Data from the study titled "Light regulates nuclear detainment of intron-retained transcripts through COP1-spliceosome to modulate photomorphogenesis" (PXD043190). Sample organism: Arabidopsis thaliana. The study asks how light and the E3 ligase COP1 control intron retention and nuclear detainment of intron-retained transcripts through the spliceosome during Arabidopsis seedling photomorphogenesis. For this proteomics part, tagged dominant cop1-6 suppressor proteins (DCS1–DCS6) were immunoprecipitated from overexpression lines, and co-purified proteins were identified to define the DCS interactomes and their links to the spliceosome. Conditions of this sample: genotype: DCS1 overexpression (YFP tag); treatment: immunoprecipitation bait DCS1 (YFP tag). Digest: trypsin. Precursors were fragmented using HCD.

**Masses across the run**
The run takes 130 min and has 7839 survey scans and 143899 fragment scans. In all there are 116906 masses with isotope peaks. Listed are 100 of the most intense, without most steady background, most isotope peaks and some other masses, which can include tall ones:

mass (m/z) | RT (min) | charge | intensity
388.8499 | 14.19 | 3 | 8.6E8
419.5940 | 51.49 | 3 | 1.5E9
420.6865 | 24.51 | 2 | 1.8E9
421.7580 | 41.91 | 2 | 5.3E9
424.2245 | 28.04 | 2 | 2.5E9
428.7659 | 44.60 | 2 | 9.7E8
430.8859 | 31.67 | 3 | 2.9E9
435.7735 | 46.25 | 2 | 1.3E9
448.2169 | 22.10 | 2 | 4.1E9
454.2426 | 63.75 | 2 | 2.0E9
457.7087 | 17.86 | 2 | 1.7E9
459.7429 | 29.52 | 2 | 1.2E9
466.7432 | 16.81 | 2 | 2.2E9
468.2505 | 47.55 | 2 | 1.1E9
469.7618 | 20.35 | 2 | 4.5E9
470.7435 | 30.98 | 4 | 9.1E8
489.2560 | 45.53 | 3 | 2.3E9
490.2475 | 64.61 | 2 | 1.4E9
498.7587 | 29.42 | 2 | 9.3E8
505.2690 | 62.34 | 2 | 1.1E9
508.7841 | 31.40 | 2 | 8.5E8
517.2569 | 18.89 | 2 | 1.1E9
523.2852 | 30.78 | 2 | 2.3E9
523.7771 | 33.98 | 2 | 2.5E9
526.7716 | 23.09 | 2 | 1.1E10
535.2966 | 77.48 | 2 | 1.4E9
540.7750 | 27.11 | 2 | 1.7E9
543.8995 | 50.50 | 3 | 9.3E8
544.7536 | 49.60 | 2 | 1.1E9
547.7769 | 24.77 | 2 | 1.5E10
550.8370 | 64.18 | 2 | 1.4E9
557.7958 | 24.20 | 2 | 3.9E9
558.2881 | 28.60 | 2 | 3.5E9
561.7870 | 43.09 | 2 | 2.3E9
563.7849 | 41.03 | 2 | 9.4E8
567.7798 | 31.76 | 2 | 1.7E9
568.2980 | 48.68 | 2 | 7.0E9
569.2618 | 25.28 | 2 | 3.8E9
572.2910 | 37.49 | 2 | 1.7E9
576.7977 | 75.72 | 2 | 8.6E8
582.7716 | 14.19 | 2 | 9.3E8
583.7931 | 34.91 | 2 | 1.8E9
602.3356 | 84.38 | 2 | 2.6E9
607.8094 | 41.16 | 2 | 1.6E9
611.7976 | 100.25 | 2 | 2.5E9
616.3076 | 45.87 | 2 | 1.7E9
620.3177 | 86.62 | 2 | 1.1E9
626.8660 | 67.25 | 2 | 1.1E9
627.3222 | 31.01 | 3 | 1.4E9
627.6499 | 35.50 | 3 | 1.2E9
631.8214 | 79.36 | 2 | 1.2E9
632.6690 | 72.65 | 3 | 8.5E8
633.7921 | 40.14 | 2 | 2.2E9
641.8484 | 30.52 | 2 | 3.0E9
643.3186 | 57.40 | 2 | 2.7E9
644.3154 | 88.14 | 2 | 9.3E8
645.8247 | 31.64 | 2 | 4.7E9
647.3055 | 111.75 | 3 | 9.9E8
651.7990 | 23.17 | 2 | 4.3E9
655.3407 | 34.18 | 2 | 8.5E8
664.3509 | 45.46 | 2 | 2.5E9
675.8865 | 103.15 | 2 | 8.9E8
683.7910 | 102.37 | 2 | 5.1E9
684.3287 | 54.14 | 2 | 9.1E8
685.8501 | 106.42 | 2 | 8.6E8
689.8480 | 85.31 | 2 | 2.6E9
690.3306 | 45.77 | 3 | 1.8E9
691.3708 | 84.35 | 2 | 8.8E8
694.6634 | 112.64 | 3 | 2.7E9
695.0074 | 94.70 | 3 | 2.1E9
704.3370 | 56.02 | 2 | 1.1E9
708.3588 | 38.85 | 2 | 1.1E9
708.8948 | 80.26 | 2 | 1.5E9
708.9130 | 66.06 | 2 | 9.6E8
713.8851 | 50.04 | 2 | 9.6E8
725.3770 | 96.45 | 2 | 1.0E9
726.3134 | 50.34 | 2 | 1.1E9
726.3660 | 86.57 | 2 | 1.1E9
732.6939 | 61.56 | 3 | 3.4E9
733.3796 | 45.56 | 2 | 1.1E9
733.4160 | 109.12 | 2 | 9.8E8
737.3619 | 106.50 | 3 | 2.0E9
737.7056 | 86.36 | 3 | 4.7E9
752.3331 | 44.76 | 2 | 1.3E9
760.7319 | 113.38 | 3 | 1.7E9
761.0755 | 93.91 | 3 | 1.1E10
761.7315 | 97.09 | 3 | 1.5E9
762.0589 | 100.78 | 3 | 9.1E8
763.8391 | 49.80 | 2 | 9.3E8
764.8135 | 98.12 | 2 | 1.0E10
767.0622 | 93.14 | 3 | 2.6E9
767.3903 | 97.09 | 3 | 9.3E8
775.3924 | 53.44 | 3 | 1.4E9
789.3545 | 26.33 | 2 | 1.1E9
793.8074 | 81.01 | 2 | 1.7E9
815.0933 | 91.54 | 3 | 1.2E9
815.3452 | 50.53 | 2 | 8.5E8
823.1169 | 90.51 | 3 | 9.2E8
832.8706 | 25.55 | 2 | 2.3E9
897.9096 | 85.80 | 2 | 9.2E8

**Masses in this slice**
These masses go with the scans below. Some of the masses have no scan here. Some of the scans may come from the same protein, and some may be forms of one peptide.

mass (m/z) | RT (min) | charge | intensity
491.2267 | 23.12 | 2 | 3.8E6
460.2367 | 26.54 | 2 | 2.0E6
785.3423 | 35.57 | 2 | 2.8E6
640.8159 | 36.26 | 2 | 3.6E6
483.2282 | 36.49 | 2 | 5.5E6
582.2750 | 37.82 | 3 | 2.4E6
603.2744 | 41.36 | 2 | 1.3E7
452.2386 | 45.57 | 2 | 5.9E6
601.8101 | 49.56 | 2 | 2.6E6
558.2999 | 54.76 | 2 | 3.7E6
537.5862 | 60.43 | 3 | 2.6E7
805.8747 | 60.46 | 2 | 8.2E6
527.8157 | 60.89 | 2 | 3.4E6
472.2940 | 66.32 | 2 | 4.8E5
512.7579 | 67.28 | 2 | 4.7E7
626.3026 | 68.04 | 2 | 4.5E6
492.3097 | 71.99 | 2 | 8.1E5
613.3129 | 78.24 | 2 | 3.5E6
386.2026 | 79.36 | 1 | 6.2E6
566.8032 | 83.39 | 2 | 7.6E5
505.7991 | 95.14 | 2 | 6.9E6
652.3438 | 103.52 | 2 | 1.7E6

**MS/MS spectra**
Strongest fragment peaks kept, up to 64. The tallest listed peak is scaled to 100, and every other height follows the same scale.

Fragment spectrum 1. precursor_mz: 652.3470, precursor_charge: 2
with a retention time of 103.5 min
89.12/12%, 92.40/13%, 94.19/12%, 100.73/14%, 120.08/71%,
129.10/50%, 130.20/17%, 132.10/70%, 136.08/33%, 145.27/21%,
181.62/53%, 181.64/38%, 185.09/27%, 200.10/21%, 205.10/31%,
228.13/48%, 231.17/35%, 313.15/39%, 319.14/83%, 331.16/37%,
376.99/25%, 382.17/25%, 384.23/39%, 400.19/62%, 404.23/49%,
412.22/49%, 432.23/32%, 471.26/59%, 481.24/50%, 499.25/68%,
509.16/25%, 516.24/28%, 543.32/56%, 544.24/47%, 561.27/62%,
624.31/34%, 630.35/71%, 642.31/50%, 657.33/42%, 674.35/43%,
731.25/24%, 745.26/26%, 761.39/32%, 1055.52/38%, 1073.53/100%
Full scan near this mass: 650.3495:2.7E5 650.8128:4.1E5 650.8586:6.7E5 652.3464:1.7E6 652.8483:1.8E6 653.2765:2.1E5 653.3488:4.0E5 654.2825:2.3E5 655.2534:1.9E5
Labelled peaks: b(11) = 1073.53, b(3) = 319.14, y(7) = 630.35, F immonium = 120.08, y(1) = 132.10, b(5) = 561.27, y(6) = 543.32, int PSAGV = 412.22, a(4) = 404.23, int NI = 228.13, b(5)-NH3 = 544.24, b(6) = 674.35, b(6)-NH3 = 657.33, int PSAG = 313.15, b(11)-H2O = 1055.52, y(2) = 231.17, b(7) = 761.39, b(4) = 432.23, b(2) = 205.10, int SP = 185.09
Likeliest peptide: FGNIEISPSAGVL
Est. probability: 0.99

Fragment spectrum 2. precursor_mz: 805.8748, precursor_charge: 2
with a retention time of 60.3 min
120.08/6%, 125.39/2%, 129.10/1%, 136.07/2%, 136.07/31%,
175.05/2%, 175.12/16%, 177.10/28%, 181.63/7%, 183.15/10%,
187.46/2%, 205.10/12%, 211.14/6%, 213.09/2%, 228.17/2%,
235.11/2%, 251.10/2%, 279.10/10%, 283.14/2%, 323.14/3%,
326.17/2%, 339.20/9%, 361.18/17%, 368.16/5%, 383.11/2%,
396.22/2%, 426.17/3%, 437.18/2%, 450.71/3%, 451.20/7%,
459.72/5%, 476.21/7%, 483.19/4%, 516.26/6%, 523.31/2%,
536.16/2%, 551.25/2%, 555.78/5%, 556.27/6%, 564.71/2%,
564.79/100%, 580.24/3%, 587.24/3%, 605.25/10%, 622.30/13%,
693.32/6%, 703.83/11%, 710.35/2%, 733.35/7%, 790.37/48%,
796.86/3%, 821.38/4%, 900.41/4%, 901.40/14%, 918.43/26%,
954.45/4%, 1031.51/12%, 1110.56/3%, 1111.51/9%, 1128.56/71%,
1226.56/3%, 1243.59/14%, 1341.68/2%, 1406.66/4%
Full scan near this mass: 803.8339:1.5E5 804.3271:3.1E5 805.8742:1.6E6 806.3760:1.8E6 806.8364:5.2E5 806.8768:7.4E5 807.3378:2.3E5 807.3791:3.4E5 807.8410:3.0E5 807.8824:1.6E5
Labelled peaks: y(10)(2+) = 564.79, y(10) = 1128.56, y(7) = 790.37, Y immonium = 136.07, a(2) = 177.10, y(8) = 918.43, y(3) = 361.18, y(1) = 175.12, y(8)-NH3 = 901.40, y(11) = 1243.59, y(11)(2+) = 622.30, b(2) = 205.10, y(9) = 1031.51, y(12)(2+) = 703.83, int YD = 279.10, y(5) = 605.25, int PL-CO = 183.15, int PLQ = 339.20, y(4) = 476.21, y(6) = 733.35, y(8)-NH3(2+) = 451.20, F immonium = 120.08, y(9)(2+) = 516.26, y(10)-NH3(2+) = 556.27, int PL = 211.14, b(6) = 693.32, b(3) = 368.16, y(8)(2+) = 459.72, y(10)-H2O(2+) = 555.78, b(4) = 483.19, y(12) = 1406.66, y(8)-H2O = 900.41, b(7) = 821.38, y(8)-H2O(2+) = 450.71, b(5) = 580.24, y(11)-NH3 = 1226.56, y(5)-H2O = 587.24, prec-H2O(2+) = 796.86, y(10)-H2O = 1110.56, int FYD = 426.17, int DPL = 326.17, int DP = 213.09, int PLQG = 396.22, int YD-CO = 251.10
Likeliest peptide: GFYDPLQGKEDADR
Est. probability: 0.99

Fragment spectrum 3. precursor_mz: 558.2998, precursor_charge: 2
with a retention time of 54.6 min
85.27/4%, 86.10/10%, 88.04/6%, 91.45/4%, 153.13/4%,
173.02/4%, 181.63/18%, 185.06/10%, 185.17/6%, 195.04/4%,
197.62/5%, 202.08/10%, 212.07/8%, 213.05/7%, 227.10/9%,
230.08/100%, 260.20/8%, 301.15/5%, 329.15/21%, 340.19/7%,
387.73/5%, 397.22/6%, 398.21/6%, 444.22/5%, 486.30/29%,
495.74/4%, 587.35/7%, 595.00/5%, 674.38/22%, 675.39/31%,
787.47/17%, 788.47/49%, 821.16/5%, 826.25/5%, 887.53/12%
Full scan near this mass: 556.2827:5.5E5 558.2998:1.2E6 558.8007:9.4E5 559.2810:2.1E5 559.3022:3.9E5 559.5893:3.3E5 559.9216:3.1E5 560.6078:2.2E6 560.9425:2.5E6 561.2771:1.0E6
Labelled peaks: b(2) = 230.08, y(4) = 486.30, y(6) = 674.38, b(3) = 329.15, y(7) = 787.47, L/I immonium = 86.10, a(2) = 202.08, int PE = 227.10, b(2)-H2O = 212.07, y(2) = 260.20, b(2)-NH3 = 213.05, int PEI = 340.19, y(5) = 587.35, a(1) = 88.04, a(3) = 301.15
Likeliest peptide: DNVISTPEIK
Est. probability: 0.99

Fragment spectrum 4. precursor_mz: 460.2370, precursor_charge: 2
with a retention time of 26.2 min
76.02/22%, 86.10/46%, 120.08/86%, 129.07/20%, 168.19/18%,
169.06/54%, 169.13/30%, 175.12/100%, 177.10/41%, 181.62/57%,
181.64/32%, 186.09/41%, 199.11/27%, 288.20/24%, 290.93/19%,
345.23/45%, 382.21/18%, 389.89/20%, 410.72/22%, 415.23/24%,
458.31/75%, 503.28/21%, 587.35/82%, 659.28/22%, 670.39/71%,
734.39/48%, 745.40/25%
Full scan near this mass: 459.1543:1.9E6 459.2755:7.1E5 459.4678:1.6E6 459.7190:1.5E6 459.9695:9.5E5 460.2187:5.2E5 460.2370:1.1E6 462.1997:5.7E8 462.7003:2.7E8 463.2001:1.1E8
Labelled peaks: y(1) = 175.12, y(5) = 587.35, y(4) = 458.31, y(6)-CH4SO = 670.39, b(2)-NH3 = 169.06, y(6) = 734.39, L/I immonium = 86.10, b(2) = 186.09, y(2) = 288.20
Likeliest peptide: GQM[Oxidation]EGLLR
Est. probability: 0.99

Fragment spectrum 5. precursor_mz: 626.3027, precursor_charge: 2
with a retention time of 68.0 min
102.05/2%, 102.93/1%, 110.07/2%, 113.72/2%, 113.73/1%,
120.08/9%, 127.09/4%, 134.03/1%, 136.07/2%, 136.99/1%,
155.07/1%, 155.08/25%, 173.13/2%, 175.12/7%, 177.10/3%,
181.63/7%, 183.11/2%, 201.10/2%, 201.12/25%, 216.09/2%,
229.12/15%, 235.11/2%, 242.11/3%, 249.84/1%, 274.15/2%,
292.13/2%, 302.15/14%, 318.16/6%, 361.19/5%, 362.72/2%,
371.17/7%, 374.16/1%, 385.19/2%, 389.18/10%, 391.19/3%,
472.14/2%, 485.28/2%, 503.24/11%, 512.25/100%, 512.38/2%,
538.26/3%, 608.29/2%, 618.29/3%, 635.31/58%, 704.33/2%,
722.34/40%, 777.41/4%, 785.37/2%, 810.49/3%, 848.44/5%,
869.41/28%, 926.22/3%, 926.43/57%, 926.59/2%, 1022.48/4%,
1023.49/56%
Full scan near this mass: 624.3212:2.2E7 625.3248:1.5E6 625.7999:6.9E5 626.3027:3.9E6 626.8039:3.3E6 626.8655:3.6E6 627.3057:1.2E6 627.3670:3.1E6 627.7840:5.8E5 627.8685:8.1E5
Labelled peaks: y(9)(2+) = 512.25, y(5) = 635.31, y(8) = 926.43, y(9) = 1023.49, y(6) = 722.34, y(7) = 869.41, int PG = 155.08, a(2) = 201.12, b(2) = 229.12, int PGF = 302.15, y(9)-H2O(2+) = 503.24, int PGFS = 389.18, F immonium = 120.08, y(1) = 175.12, y(5)(2+) = 318.16, int PG-CO = 127.09, y(5)-NH3 = 618.29, y(3) = 391.19, y(4) = 538.26, int FS = 235.11, E immonium = 102.05, y(3)-NH3 = 374.16
Likeliest peptide: VEPGFSPFSER
Est. probability: 0.99

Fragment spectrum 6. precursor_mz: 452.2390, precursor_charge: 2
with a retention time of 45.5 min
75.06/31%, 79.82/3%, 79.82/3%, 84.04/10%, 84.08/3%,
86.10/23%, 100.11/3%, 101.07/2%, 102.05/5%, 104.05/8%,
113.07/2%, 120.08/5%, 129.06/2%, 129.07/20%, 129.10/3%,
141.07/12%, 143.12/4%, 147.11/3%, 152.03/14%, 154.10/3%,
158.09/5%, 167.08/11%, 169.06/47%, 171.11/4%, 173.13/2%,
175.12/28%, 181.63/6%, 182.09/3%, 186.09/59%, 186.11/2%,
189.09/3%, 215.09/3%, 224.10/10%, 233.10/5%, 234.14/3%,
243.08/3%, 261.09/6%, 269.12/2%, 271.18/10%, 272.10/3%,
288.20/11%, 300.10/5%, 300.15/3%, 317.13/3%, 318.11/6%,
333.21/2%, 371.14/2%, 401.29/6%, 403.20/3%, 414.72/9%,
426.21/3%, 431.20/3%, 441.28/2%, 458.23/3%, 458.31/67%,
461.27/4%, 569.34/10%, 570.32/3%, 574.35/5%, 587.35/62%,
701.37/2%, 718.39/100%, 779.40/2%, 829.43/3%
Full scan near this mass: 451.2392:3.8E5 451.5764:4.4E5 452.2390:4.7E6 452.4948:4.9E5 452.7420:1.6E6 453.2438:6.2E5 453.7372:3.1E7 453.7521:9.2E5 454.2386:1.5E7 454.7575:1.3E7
Relative to scan 4, this peptide measures about 16.00 Da lighter. The peaks in common include that scan's b(2), y(1), y(2), y(4) and y(5). Moved by the same mass: that scan's y(6) to 718.39.
Labelled peaks: y(6) = 718.39, y(4) = 458.31, y(5) = 587.35, b(2) = 186.09, b(2)-NH3 = 169.06, y(1) = 175.12, L/I immonium = 86.10, y(2) = 288.20, y(5)-H2O = 569.34, E-H2O immonium = 84.04, y(2)-NH3 = 271.18, y(7)-H2O(2+) = 414.72, M immonium = 104.05, y(3) = 401.29, int ME = 261.09, int MEG = 318.11, E immonium = 102.05, a(2) = 158.09, b(3)-NH3 = 300.10, int ME-CO = 233.10, int GL = 171.11, int GL-CO = 143.12, int ME-H2O = 243.08, b(3) = 317.13, int EGL = 300.15, y(5)-NH3 = 570.32, y(7)-NH3 = 829.43, Q immonium = 101.07, y(6)-NH3 = 701.37, y(4)-NH3 = 441.28
Likeliest peptide: GQMEGLLR
Est. probability: 0.99

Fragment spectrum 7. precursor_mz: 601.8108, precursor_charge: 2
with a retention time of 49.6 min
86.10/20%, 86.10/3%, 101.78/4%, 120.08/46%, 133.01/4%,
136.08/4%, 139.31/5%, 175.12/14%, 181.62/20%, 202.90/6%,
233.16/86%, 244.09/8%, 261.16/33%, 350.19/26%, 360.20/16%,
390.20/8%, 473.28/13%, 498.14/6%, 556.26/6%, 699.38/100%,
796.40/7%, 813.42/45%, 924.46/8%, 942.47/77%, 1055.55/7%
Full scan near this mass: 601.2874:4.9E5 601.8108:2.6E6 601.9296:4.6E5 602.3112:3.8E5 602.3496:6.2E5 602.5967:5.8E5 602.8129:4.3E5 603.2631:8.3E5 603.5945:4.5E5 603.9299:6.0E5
Labelled peaks: y(6) = 699.38, a(2) = 233.16, y(8) = 942.47, F immonium = 120.08, y(7) = 813.42, b(2) = 261.16, y(6)(2+) = 350.19, L/I immonium = 86.10, y(3) = 360.20, y(1) = 175.12, y(4) = 473.28, int EN = 244.09, b(3) = 390.20, y(8)-H2O = 924.46, y(9) = 1055.55, y(7)-NH3 = 796.40
Likeliest peptide: FIENPELANR
Est. probability: 0.99

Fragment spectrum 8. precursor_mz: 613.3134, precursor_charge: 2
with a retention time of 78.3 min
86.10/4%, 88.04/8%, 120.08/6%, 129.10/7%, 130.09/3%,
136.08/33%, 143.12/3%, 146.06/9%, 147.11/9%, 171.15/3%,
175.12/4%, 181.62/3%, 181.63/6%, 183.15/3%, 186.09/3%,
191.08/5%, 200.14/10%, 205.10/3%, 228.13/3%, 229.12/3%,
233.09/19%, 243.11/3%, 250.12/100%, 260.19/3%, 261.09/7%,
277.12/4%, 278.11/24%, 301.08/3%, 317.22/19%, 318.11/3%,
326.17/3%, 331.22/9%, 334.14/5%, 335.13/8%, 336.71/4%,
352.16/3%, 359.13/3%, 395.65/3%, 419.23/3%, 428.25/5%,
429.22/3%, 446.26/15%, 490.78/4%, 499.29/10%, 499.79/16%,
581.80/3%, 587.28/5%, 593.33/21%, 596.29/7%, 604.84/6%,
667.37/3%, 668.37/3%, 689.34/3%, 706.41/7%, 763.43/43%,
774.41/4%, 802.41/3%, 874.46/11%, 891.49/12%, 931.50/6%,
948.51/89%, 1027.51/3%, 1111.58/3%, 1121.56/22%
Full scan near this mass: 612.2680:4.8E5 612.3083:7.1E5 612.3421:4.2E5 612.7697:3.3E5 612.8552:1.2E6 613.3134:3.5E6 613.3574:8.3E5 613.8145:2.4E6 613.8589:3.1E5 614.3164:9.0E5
Labelled peaks: a(2) = 250.12, y(9) = 948.51, y(7) = 763.43, Y immonium = 136.08, b(2) = 278.11, y(5) = 593.33, y(3) = 317.22, y(4) = 446.26, y(8) = 891.49, y(8)-NH3 = 874.46, y(1) = 147.11, b(3) = 335.13, y(6) = 706.41, b(2)-NH3 = 261.09, y(1)-H2O = 129.10, F immonium = 120.08, y(4)-H2O = 428.25, int FEG = 334.14, int FE = 277.12, L/I immonium = 86.10, b(3)-NH3 = 318.11, y(10) = 1111.58, int GQG = 243.11, y(2) = 260.19, int GQ = 186.09, y(1)-NH3 = 130.09
Likeliest peptide: NYGQGLFEGLK
Est. probability: 0.99

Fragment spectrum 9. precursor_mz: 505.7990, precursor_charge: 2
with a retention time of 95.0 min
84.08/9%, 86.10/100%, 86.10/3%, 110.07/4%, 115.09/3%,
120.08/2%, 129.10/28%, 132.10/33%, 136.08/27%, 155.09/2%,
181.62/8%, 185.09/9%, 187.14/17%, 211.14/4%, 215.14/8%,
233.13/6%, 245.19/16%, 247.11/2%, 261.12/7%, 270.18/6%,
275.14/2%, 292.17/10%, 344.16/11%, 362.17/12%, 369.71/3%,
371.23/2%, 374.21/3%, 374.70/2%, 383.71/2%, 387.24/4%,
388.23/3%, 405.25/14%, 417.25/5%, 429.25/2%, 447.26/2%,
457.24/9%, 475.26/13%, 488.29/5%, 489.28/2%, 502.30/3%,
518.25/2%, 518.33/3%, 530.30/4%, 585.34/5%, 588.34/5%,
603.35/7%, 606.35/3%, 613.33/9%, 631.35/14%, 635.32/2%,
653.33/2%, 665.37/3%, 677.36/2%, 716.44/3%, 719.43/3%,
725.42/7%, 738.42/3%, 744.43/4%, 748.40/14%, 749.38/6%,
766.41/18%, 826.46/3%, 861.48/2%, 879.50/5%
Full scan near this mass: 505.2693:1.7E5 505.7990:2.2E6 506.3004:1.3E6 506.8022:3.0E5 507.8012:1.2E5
Labelled peaks: L/I immonium = 86.10, y(1) = 132.10, Y immonium = 136.08, b(6) = 766.41, int TL-CO = 187.14, y(2) = 245.19, b(3) = 405.25, b(6)-H2O = 748.40, int LPYT = 475.26, int PYT = 362.17, int PYT-H2O = 344.16, b(2) = 292.17, K-NH3 immonium = 84.08, int TL = 215.14, int PY = 261.12, b(6)-NH3 = 749.38, int PY-CO = 233.13, b(7) = 879.50, y(5)-H2O = 588.34, b(3)-H2O = 387.24, int LP = 211.14, y(5) = 606.35, b(4) = 502.30, b(5) = 665.37, int LPY = 374.21, y(6) = 719.43, b(3)-NH3 = 388.23, a(6) = 738.42, b(6)(2+) = 383.71, b(6)-H2O(2+) = 374.70, b(7)-H2O = 861.48, b(2)-NH3 = 275.14
Likeliest peptide: YKLPYTLL
Est. probability: 0.98

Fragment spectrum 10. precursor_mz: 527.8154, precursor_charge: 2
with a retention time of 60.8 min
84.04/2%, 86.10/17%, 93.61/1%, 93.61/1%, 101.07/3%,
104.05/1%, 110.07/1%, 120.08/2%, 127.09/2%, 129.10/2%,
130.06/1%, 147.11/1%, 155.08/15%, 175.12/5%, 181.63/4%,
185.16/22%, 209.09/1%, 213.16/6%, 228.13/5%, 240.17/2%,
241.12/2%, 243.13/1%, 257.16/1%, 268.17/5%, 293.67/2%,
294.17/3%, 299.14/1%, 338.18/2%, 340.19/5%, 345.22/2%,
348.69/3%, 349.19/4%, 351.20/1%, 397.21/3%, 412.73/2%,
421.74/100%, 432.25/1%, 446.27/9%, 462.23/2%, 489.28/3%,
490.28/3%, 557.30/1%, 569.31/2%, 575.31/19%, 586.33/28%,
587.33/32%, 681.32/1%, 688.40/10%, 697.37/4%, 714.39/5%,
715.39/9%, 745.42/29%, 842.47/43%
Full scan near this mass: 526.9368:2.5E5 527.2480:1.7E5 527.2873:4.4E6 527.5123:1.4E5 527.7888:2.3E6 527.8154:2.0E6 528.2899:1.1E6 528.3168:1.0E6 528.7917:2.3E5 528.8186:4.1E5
Labelled peaks: y(8)(2+) = 421.74, y(8) = 842.47, y(7) = 745.42, a(2) = 185.16, y(5) = 575.31, L/I immonium = 86.10, int PG = 155.08, y(6) = 688.40, y(4) = 446.27, b(2) = 213.16, y(1) = 175.12, int IPG = 268.17, int PGIE = 397.21, y(3) = 345.22, E-H2O immonium = 84.04, int PG-CO = 127.09, y(8)-H2O(2+) = 412.73, int IE = 243.13, y(5)-H2O = 557.30, y(2)-NH3 = 257.16
Likeliest peptide: VIPGIETAVR
Est. probability: 0.99

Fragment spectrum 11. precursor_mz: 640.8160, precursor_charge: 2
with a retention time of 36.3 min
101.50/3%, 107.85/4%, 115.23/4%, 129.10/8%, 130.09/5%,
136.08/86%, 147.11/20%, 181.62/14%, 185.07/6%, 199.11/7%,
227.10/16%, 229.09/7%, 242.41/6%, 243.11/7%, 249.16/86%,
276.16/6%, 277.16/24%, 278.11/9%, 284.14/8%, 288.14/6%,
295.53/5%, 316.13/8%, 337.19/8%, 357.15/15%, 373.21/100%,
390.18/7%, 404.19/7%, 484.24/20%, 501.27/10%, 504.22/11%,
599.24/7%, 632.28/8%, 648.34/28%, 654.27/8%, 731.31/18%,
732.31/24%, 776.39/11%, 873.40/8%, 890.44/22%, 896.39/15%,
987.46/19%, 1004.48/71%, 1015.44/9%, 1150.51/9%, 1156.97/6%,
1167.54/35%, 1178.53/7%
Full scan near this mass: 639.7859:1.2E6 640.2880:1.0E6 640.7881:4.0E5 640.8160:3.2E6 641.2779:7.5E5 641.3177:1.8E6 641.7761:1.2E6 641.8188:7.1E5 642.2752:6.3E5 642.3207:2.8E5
Labelled peaks: y(3) = 373.21, Y immonium = 136.08, a(2) = 249.16, y(8) = 1004.48, y(9) = 1167.54, y(5) = 648.34, b(2) = 277.16, y(7) = 890.44, y(4)-NH3 = 484.24, y(1) = 147.11, b(8)-H2O = 987.46, int PE = 227.10, int NNQ = 357.15, int NNQF = 504.22, y(6) = 776.39, y(4) = 501.27, y(9)-NH3 = 1150.51, int YN = 278.11, y(1)-H2O = 129.10, int NQ = 243.11, int NQF = 390.18, int PE-CO = 199.11, int QFQ = 404.19, int NN = 229.09, y(2) = 276.16, y(1)-NH3 = 130.09
Likeliest peptide: IYNNQFQPEK
Est. probability: 0.99

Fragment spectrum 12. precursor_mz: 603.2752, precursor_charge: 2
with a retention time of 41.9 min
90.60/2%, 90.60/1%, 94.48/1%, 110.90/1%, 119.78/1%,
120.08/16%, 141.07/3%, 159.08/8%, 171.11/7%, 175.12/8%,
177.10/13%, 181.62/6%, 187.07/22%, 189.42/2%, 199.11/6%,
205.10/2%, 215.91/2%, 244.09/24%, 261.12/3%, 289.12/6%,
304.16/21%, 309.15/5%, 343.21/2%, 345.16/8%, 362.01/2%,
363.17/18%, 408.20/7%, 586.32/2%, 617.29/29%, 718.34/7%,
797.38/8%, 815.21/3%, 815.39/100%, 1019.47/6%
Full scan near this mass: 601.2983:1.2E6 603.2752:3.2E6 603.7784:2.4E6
Labelled peaks: y(7) = 815.39, y(5) = 617.29, b(3) = 244.09, b(2) = 187.07, y(2) = 304.16, F immonium = 120.08, int GF-CO = 177.10, y(1) = 175.12, y(7)-H2O = 797.38, a(2) = 159.08, y(7)(2+) = 408.20, y(6) = 718.34, int PT-CO = 171.11, int PT = 199.11, y(9) = 1019.47, y(5)(2+) = 309.15, int GF = 205.10
Likeliest peptide: GEGFPTPTDER
Est. probability: 0.99

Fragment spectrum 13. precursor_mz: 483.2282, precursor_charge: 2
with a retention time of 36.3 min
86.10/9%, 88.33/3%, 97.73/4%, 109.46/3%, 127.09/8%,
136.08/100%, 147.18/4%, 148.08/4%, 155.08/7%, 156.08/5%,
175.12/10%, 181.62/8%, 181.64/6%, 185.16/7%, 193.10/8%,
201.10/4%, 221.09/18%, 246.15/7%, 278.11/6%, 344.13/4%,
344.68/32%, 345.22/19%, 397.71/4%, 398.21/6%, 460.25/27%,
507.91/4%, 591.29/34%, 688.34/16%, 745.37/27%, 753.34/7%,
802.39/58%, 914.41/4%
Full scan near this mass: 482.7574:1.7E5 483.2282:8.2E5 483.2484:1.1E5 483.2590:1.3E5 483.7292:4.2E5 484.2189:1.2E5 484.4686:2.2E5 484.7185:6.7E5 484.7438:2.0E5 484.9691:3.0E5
Labelled peaks: Y immonium = 136.08, y(8) = 802.39, y(5) = 591.29, y(6)(2+) = 344.68, y(7) = 745.37, y(4) = 460.25, y(3) = 345.22, b(2) = 221.09, y(6) = 688.34, y(1) = 175.12, a(2) = 193.10, int GP-CO = 127.09, int GP = 155.08, y(2) = 246.15, b(3) = 278.11, int PMD = 344.13
Likeliest peptide: YGGPMDVAR
Est. probability: 0.99

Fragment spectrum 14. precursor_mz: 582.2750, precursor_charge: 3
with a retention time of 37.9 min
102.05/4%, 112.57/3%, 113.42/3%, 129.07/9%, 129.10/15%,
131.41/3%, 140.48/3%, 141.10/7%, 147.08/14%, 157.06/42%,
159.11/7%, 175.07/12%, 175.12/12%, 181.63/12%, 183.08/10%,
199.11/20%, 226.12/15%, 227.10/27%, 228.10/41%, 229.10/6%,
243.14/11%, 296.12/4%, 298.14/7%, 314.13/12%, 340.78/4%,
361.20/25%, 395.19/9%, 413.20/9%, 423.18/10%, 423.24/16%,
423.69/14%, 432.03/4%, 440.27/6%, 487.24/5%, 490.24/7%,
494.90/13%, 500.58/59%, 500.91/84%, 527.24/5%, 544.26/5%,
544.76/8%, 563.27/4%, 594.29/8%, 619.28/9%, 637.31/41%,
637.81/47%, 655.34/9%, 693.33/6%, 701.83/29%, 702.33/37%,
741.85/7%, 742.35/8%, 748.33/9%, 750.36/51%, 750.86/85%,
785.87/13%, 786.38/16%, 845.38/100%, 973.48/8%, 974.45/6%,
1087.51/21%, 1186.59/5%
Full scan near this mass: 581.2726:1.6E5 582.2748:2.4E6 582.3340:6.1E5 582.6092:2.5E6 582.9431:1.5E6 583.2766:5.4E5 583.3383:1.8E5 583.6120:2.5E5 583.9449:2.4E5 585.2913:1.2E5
Labelled peaks: y(6) = 845.38, y(12)(2+) iso1 = 750.86, y(12)(3+) iso1 = 500.91, y(12)(3+) = 500.58, y(12)(2+) = 750.36, y(10)(2+) iso1 = 637.81, b(2)-H2O = 157.06, b(3)-H2O = 228.10, y(10)(2+) = 637.31, y(11)(2+) iso1 = 702.33, y(11)(2+) = 701.83, int PE = 227.10, y(2) = 361.20, y(8) = 1087.51, int PE-CO = 199.11, y(13)(2+) iso1 = 786.38, a(2) = 147.08, y(13)(2+) = 785.87, int PES = 314.13, b(2) = 175.07, y(1) = 175.12, int NK = 243.14, y(6)(2+) = 423.18, y(4) = 619.28, y(5) = 748.33, int PESVNK = 655.34, int PESV = 413.20, y(7) = 973.48, y(12)-NH3(2+) iso1 = 742.35, int APE = 298.14, y(12)-NH3(2+) = 741.85, y(3) = 490.24, y(11)-NH3(2+) = 693.33, y(7)(2+) = 487.24, y(9) = 1186.59, y(8)(2+) = 544.26, int PESVN = 527.24, int PES-H2O = 296.12, E immonium = 102.05
Likeliest peptide: SSAPESVNKPEEEWR
Est. probability: 0.99

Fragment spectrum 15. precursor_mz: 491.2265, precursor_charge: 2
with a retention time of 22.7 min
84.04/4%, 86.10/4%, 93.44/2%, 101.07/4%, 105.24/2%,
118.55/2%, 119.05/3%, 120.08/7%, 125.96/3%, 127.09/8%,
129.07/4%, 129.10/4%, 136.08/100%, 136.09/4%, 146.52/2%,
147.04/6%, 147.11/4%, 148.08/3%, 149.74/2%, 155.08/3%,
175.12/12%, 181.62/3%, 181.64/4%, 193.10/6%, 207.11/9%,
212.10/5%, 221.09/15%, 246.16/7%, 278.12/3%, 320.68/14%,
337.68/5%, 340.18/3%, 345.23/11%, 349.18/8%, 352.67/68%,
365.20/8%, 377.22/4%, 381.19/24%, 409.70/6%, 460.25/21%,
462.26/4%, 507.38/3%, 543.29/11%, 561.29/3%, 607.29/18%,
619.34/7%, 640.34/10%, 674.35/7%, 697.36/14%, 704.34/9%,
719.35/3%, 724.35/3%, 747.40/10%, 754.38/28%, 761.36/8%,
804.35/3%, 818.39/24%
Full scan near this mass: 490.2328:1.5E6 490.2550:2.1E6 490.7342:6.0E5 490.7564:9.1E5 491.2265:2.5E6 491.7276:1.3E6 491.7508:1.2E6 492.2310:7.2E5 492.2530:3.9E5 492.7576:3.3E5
Relative to scan 13, this peptide measures about 16.00 Da heavier. Recurring here: scan 13's b(2), b(3), y(1), y(2), y(3) and y(4). Moved by the same mass, divided by the ion's charge: that scan's y(5) to 607.29, y(6) to 704.34, y(6)(2+) to 352.67, y(7) to 761.36, y(8) to 818.39.
Labelled peaks: Y immonium = 136.08, y(6)(2+) = 352.67, y(8)-CH4SO = 754.38, y(7)(2+) = 381.19, y(8) = 818.39, y(4) = 460.25, y(5) = 607.29, b(2) = 221.09, y(7)-CH4SO = 697.36, y(6)-CH4SO(2+) = 320.68, y(1) = 175.12, y(3) = 345.23, y(5)-CH4SO = 543.29, y(6)-CH4SO = 640.34, y(6) = 704.34, y(7)-CH4SO(2+) = 349.18, y(7) = 761.36, int GP-CO = 127.09, y(2) = 246.16, a(2) = 193.10, y(8)(2+) = 409.70, int GGP = 212.10, int GP = 155.08, b(3) = 278.12
Likeliest peptide: YGGPM[Oxidation]DVAR
Est. probability: 0.99

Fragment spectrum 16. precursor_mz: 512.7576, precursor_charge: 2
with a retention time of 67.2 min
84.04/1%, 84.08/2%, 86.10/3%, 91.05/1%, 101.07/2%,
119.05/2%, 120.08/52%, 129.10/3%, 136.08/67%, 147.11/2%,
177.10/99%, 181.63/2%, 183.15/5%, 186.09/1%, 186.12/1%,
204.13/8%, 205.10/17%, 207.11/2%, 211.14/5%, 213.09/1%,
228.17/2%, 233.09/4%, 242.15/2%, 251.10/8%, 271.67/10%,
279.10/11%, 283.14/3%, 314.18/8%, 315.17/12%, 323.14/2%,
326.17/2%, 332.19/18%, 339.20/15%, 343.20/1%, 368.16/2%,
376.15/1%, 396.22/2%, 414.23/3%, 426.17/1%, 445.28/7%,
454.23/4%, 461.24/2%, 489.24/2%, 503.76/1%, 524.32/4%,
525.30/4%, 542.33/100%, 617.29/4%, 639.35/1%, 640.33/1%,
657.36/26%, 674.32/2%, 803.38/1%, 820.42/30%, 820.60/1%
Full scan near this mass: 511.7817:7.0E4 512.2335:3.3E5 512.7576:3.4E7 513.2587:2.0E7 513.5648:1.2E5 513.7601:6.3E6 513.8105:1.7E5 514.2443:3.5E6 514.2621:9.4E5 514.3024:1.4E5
Against scan 2, this peptide measures about 586.23 Da lighter. The peaks in common include scan 2's b(2) and b(3). Shifted by that mass: that scan's y(6) to 147.11 (y(1) here), y(7) to 204.13 (y(2) here), y(8) to 332.19 (y(3) here), y(9) to 445.28 (y(4) here), y(10) to 542.33 (y(5) here).
Labelled peaks: y(5) = 542.33, a(2) = 177.10, Y immonium = 136.08, F immonium = 120.08, y(7) = 820.42, y(6) = 657.36, y(3) = 332.19, b(2) = 205.10, int PLQ = 339.20, y(3)-NH3 = 315.17, int YD = 279.10, y(5)(2+) = 271.67, y(2) = 204.13, int YD-CO = 251.10, y(3)-H2O = 314.18, y(4) = 445.28, int PL = 211.14, int PL-CO = 183.15, y(5)-NH3 = 525.30, int DPLQ = 454.23, L/I immonium = 86.10, y(1)-H2O = 129.10, int YDPL = 489.24, int PLQG = 396.22, int DPL = 326.17, b(3) = 368.16, Q immonium = 101.07, int LQ = 242.15, K-NH3 immonium = 84.08, y(1) = 147.11, int YDP = 376.15, int FYD = 426.17, y(6)-H2O = 639.35, y(2)-H2O = 186.12, int DP = 213.09, int QG = 186.09, Q-NH3 immonium = 84.04, prec-H2O(2+) = 503.76, y(6)-NH3 = 640.33
Likeliest peptide: GFYDPLQGK
Est. probability: 0.99

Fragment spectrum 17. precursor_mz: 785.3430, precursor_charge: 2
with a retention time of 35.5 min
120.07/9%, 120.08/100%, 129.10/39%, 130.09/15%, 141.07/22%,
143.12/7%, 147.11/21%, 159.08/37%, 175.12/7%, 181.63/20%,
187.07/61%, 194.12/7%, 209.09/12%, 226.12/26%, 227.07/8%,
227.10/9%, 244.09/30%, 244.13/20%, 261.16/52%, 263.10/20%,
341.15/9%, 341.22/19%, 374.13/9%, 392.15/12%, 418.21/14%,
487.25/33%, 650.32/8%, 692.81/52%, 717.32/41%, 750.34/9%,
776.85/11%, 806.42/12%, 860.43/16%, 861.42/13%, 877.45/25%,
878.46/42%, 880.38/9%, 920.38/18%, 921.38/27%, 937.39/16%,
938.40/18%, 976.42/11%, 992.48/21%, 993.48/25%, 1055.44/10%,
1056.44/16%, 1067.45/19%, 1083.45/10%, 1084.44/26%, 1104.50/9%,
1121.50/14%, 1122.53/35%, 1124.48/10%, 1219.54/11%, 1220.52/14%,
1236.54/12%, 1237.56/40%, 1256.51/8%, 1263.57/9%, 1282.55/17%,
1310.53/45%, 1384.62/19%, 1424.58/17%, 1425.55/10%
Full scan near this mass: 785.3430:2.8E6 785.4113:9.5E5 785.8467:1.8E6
Labelled peaks: F immonium = 120.08, b(2) = 187.07, y(2) = 261.16, y(1)-H2O = 129.10, a(2) = 159.08, y(4) = 487.25, y(7) = 877.45, y(8) iso1 = 993.48, y(1) = 147.11, y(8) = 992.48, y(2)-NH3 = 244.13, b(8) = 920.38, y(7)-NH3 = 860.43, y(1)-NH3 = 130.09, y(9) = 1121.50, y(10) = 1236.54, int EFD = 392.15, y(6) = 806.42, prec-NH3(2+) = 776.85, y(10)-NH3 = 1219.54, b(9) = 1083.45, y(9)-NH3 = 1104.50, int PEN = 341.15, int EFD-H2O = 374.13, y(5) = 650.32
Likeliest peptide: GEFDEDARYPENK
Est. probability: 0.99

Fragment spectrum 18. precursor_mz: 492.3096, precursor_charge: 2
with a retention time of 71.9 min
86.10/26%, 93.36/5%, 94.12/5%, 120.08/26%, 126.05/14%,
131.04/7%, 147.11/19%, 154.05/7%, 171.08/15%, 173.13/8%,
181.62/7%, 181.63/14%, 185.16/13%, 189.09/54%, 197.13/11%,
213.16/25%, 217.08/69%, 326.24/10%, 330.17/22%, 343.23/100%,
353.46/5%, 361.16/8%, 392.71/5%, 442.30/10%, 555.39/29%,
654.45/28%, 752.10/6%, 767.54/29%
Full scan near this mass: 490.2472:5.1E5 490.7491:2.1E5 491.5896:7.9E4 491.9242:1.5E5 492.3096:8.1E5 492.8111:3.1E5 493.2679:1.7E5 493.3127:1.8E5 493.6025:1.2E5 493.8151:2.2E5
Labelled peaks: y(3) = 343.23, b(2) = 217.08, a(2) = 189.09, y(5) = 555.39, y(7) = 767.54, y(6) = 654.45, L/I immonium = 86.10, int LV = 213.16, b(3) = 330.17, y(1) = 147.11, int LV-CO = 185.16, int VP = 197.13, y(4) = 442.30, int LVL = 326.24
Likeliest peptide: SELVLVPVK
Est. probability: 0.99

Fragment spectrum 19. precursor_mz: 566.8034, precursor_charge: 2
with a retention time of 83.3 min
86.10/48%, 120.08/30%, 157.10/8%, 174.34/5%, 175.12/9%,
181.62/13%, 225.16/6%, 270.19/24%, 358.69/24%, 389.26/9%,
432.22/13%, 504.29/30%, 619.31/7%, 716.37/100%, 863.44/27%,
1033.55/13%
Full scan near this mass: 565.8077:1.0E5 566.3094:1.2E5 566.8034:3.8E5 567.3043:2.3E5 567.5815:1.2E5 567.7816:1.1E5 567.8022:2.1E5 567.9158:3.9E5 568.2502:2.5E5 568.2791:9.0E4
Labelled peaks: b(7) = 716.37, L/I immonium = 86.10, F immonium = 120.08, y(4) = 504.29, y(7) = 863.44, b(3) = 270.19, y(6)(2+) = 358.69, y(7)(2+) = 432.22, y(9) = 1033.55, y(1) = 175.12, b(2) = 157.10, y(5) = 619.31
Likeliest peptide: VGLFPDSLER
Est. probability: 0.99

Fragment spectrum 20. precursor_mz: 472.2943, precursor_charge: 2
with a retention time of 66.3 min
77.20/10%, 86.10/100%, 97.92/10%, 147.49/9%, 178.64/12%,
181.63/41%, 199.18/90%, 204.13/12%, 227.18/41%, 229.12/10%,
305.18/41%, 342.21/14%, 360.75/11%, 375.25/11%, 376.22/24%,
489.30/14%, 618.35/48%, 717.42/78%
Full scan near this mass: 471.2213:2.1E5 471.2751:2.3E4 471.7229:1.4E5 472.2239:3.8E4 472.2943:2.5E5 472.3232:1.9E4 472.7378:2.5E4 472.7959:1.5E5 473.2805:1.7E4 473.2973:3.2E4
Labelled peaks: L/I immonium = 86.10, a(2) = 199.18, y(7) = 717.42, y(6) = 618.35, b(2) = 227.18, y(3) = 305.18, y(4) = 376.22, y(5) = 489.30, y(2) = 204.13, int VE = 229.12
Likeliest peptide: LLVELATGK
Est. probability: 0.99

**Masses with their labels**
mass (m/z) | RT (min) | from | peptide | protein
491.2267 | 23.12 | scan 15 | YGGPM[Oxidation]DVAR | BOU
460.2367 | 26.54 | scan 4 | GQM[Oxidation]EGLLR | BOU
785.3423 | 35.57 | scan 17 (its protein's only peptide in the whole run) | GEFDEDARYPENK | VPS29 (rests on one peptide)
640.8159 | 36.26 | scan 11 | IYNNQFQPEK | PRXQ
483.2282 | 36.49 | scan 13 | YGGPMDVAR | BOU
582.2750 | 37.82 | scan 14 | SSAPESVNKPEEEWR | MSRB2
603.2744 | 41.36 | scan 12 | GEGFPTPTDER | MSRB2
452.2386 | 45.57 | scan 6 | GQMEGLLR | BOU
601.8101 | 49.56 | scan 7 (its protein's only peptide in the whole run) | FIENPELANR | GDP-Man:Man(1)GlcNAc(2)-PP-Dol alpha-1,3-mannosyltransferase (A0A654EQE2) (rests on one peptide)
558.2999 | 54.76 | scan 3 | DNVISTPEIK | BCAT3 (or a close relative)
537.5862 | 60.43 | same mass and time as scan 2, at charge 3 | GFYDPLQGKEDADR | RPS16-1
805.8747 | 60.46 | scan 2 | GFYDPLQGKEDADR | RPS16-1
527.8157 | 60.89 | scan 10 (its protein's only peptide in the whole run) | VIPGIETAVR | FKBP17-1 (rests on one peptide)
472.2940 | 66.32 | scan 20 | LLVELATGK | hypothetical protein (A0A384KES6)
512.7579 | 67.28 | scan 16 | GFYDPLQGK | RPS16-1
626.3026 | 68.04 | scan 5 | VEPGFSPFSER | hypothetical protein (A0A384KES6)
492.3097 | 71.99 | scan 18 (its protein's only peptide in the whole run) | SELVLVPVK | CYP71B26 (rests on one peptide)
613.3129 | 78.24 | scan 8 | NYGQGLFEGLK | BCAT3 (or a close relative)
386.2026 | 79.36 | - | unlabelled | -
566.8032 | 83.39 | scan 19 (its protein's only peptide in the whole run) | VGLFPDSLER | Cyclin delta-3 (Q8RWU1) (rests on one peptide)
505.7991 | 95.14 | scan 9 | YKLPYTLL | PRXQ
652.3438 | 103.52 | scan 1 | FGNIEISPSAGVL | BCAT3

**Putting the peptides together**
- Scans 1, 3 and 8: 3 peptides of Branched-chain-amino-acid aminotransferase 3, chloroplastic (BCAT3, Q9M401). These scans cover residues 113-136 and 306-315 of its 413 residues. 2 of the peptides could also come from a close relative.
- Scans 2 and 16: 2 peptides of Small ribosomal subunit protein bS16cy (RPS16-1, O65686). These scans cover residues 38-51 of its 113 residues.
- Scans 4, 6, 13 and 15: 2 peptides of Mitochondrial carnitine/acylcarnitine carrier-like protein (BOU, Q93XM7). These scans cover residues 88-95 and 153-161 of its 300 residues.
- Scans 5 and 20: 2 peptides of hypothetical protein (At3g12345, A0A384KES6). These scans cover residues 115-125 and 139-147 of its 186 residues.
- Scans 9 and 11: 2 peptides of Peroxiredoxin Q, chloroplastic (PRXQ, Q9LU86). These scans cover residues 150-157 and 195-204 of its 216 residues.
- Scans 12 and 14: 2 peptides of Peptide methionine sulfoxide reductase B2, chloroplastic (MSRB2, Q9C5C8). These scans cover residues 67-81 and 175-185 of its 202 residues.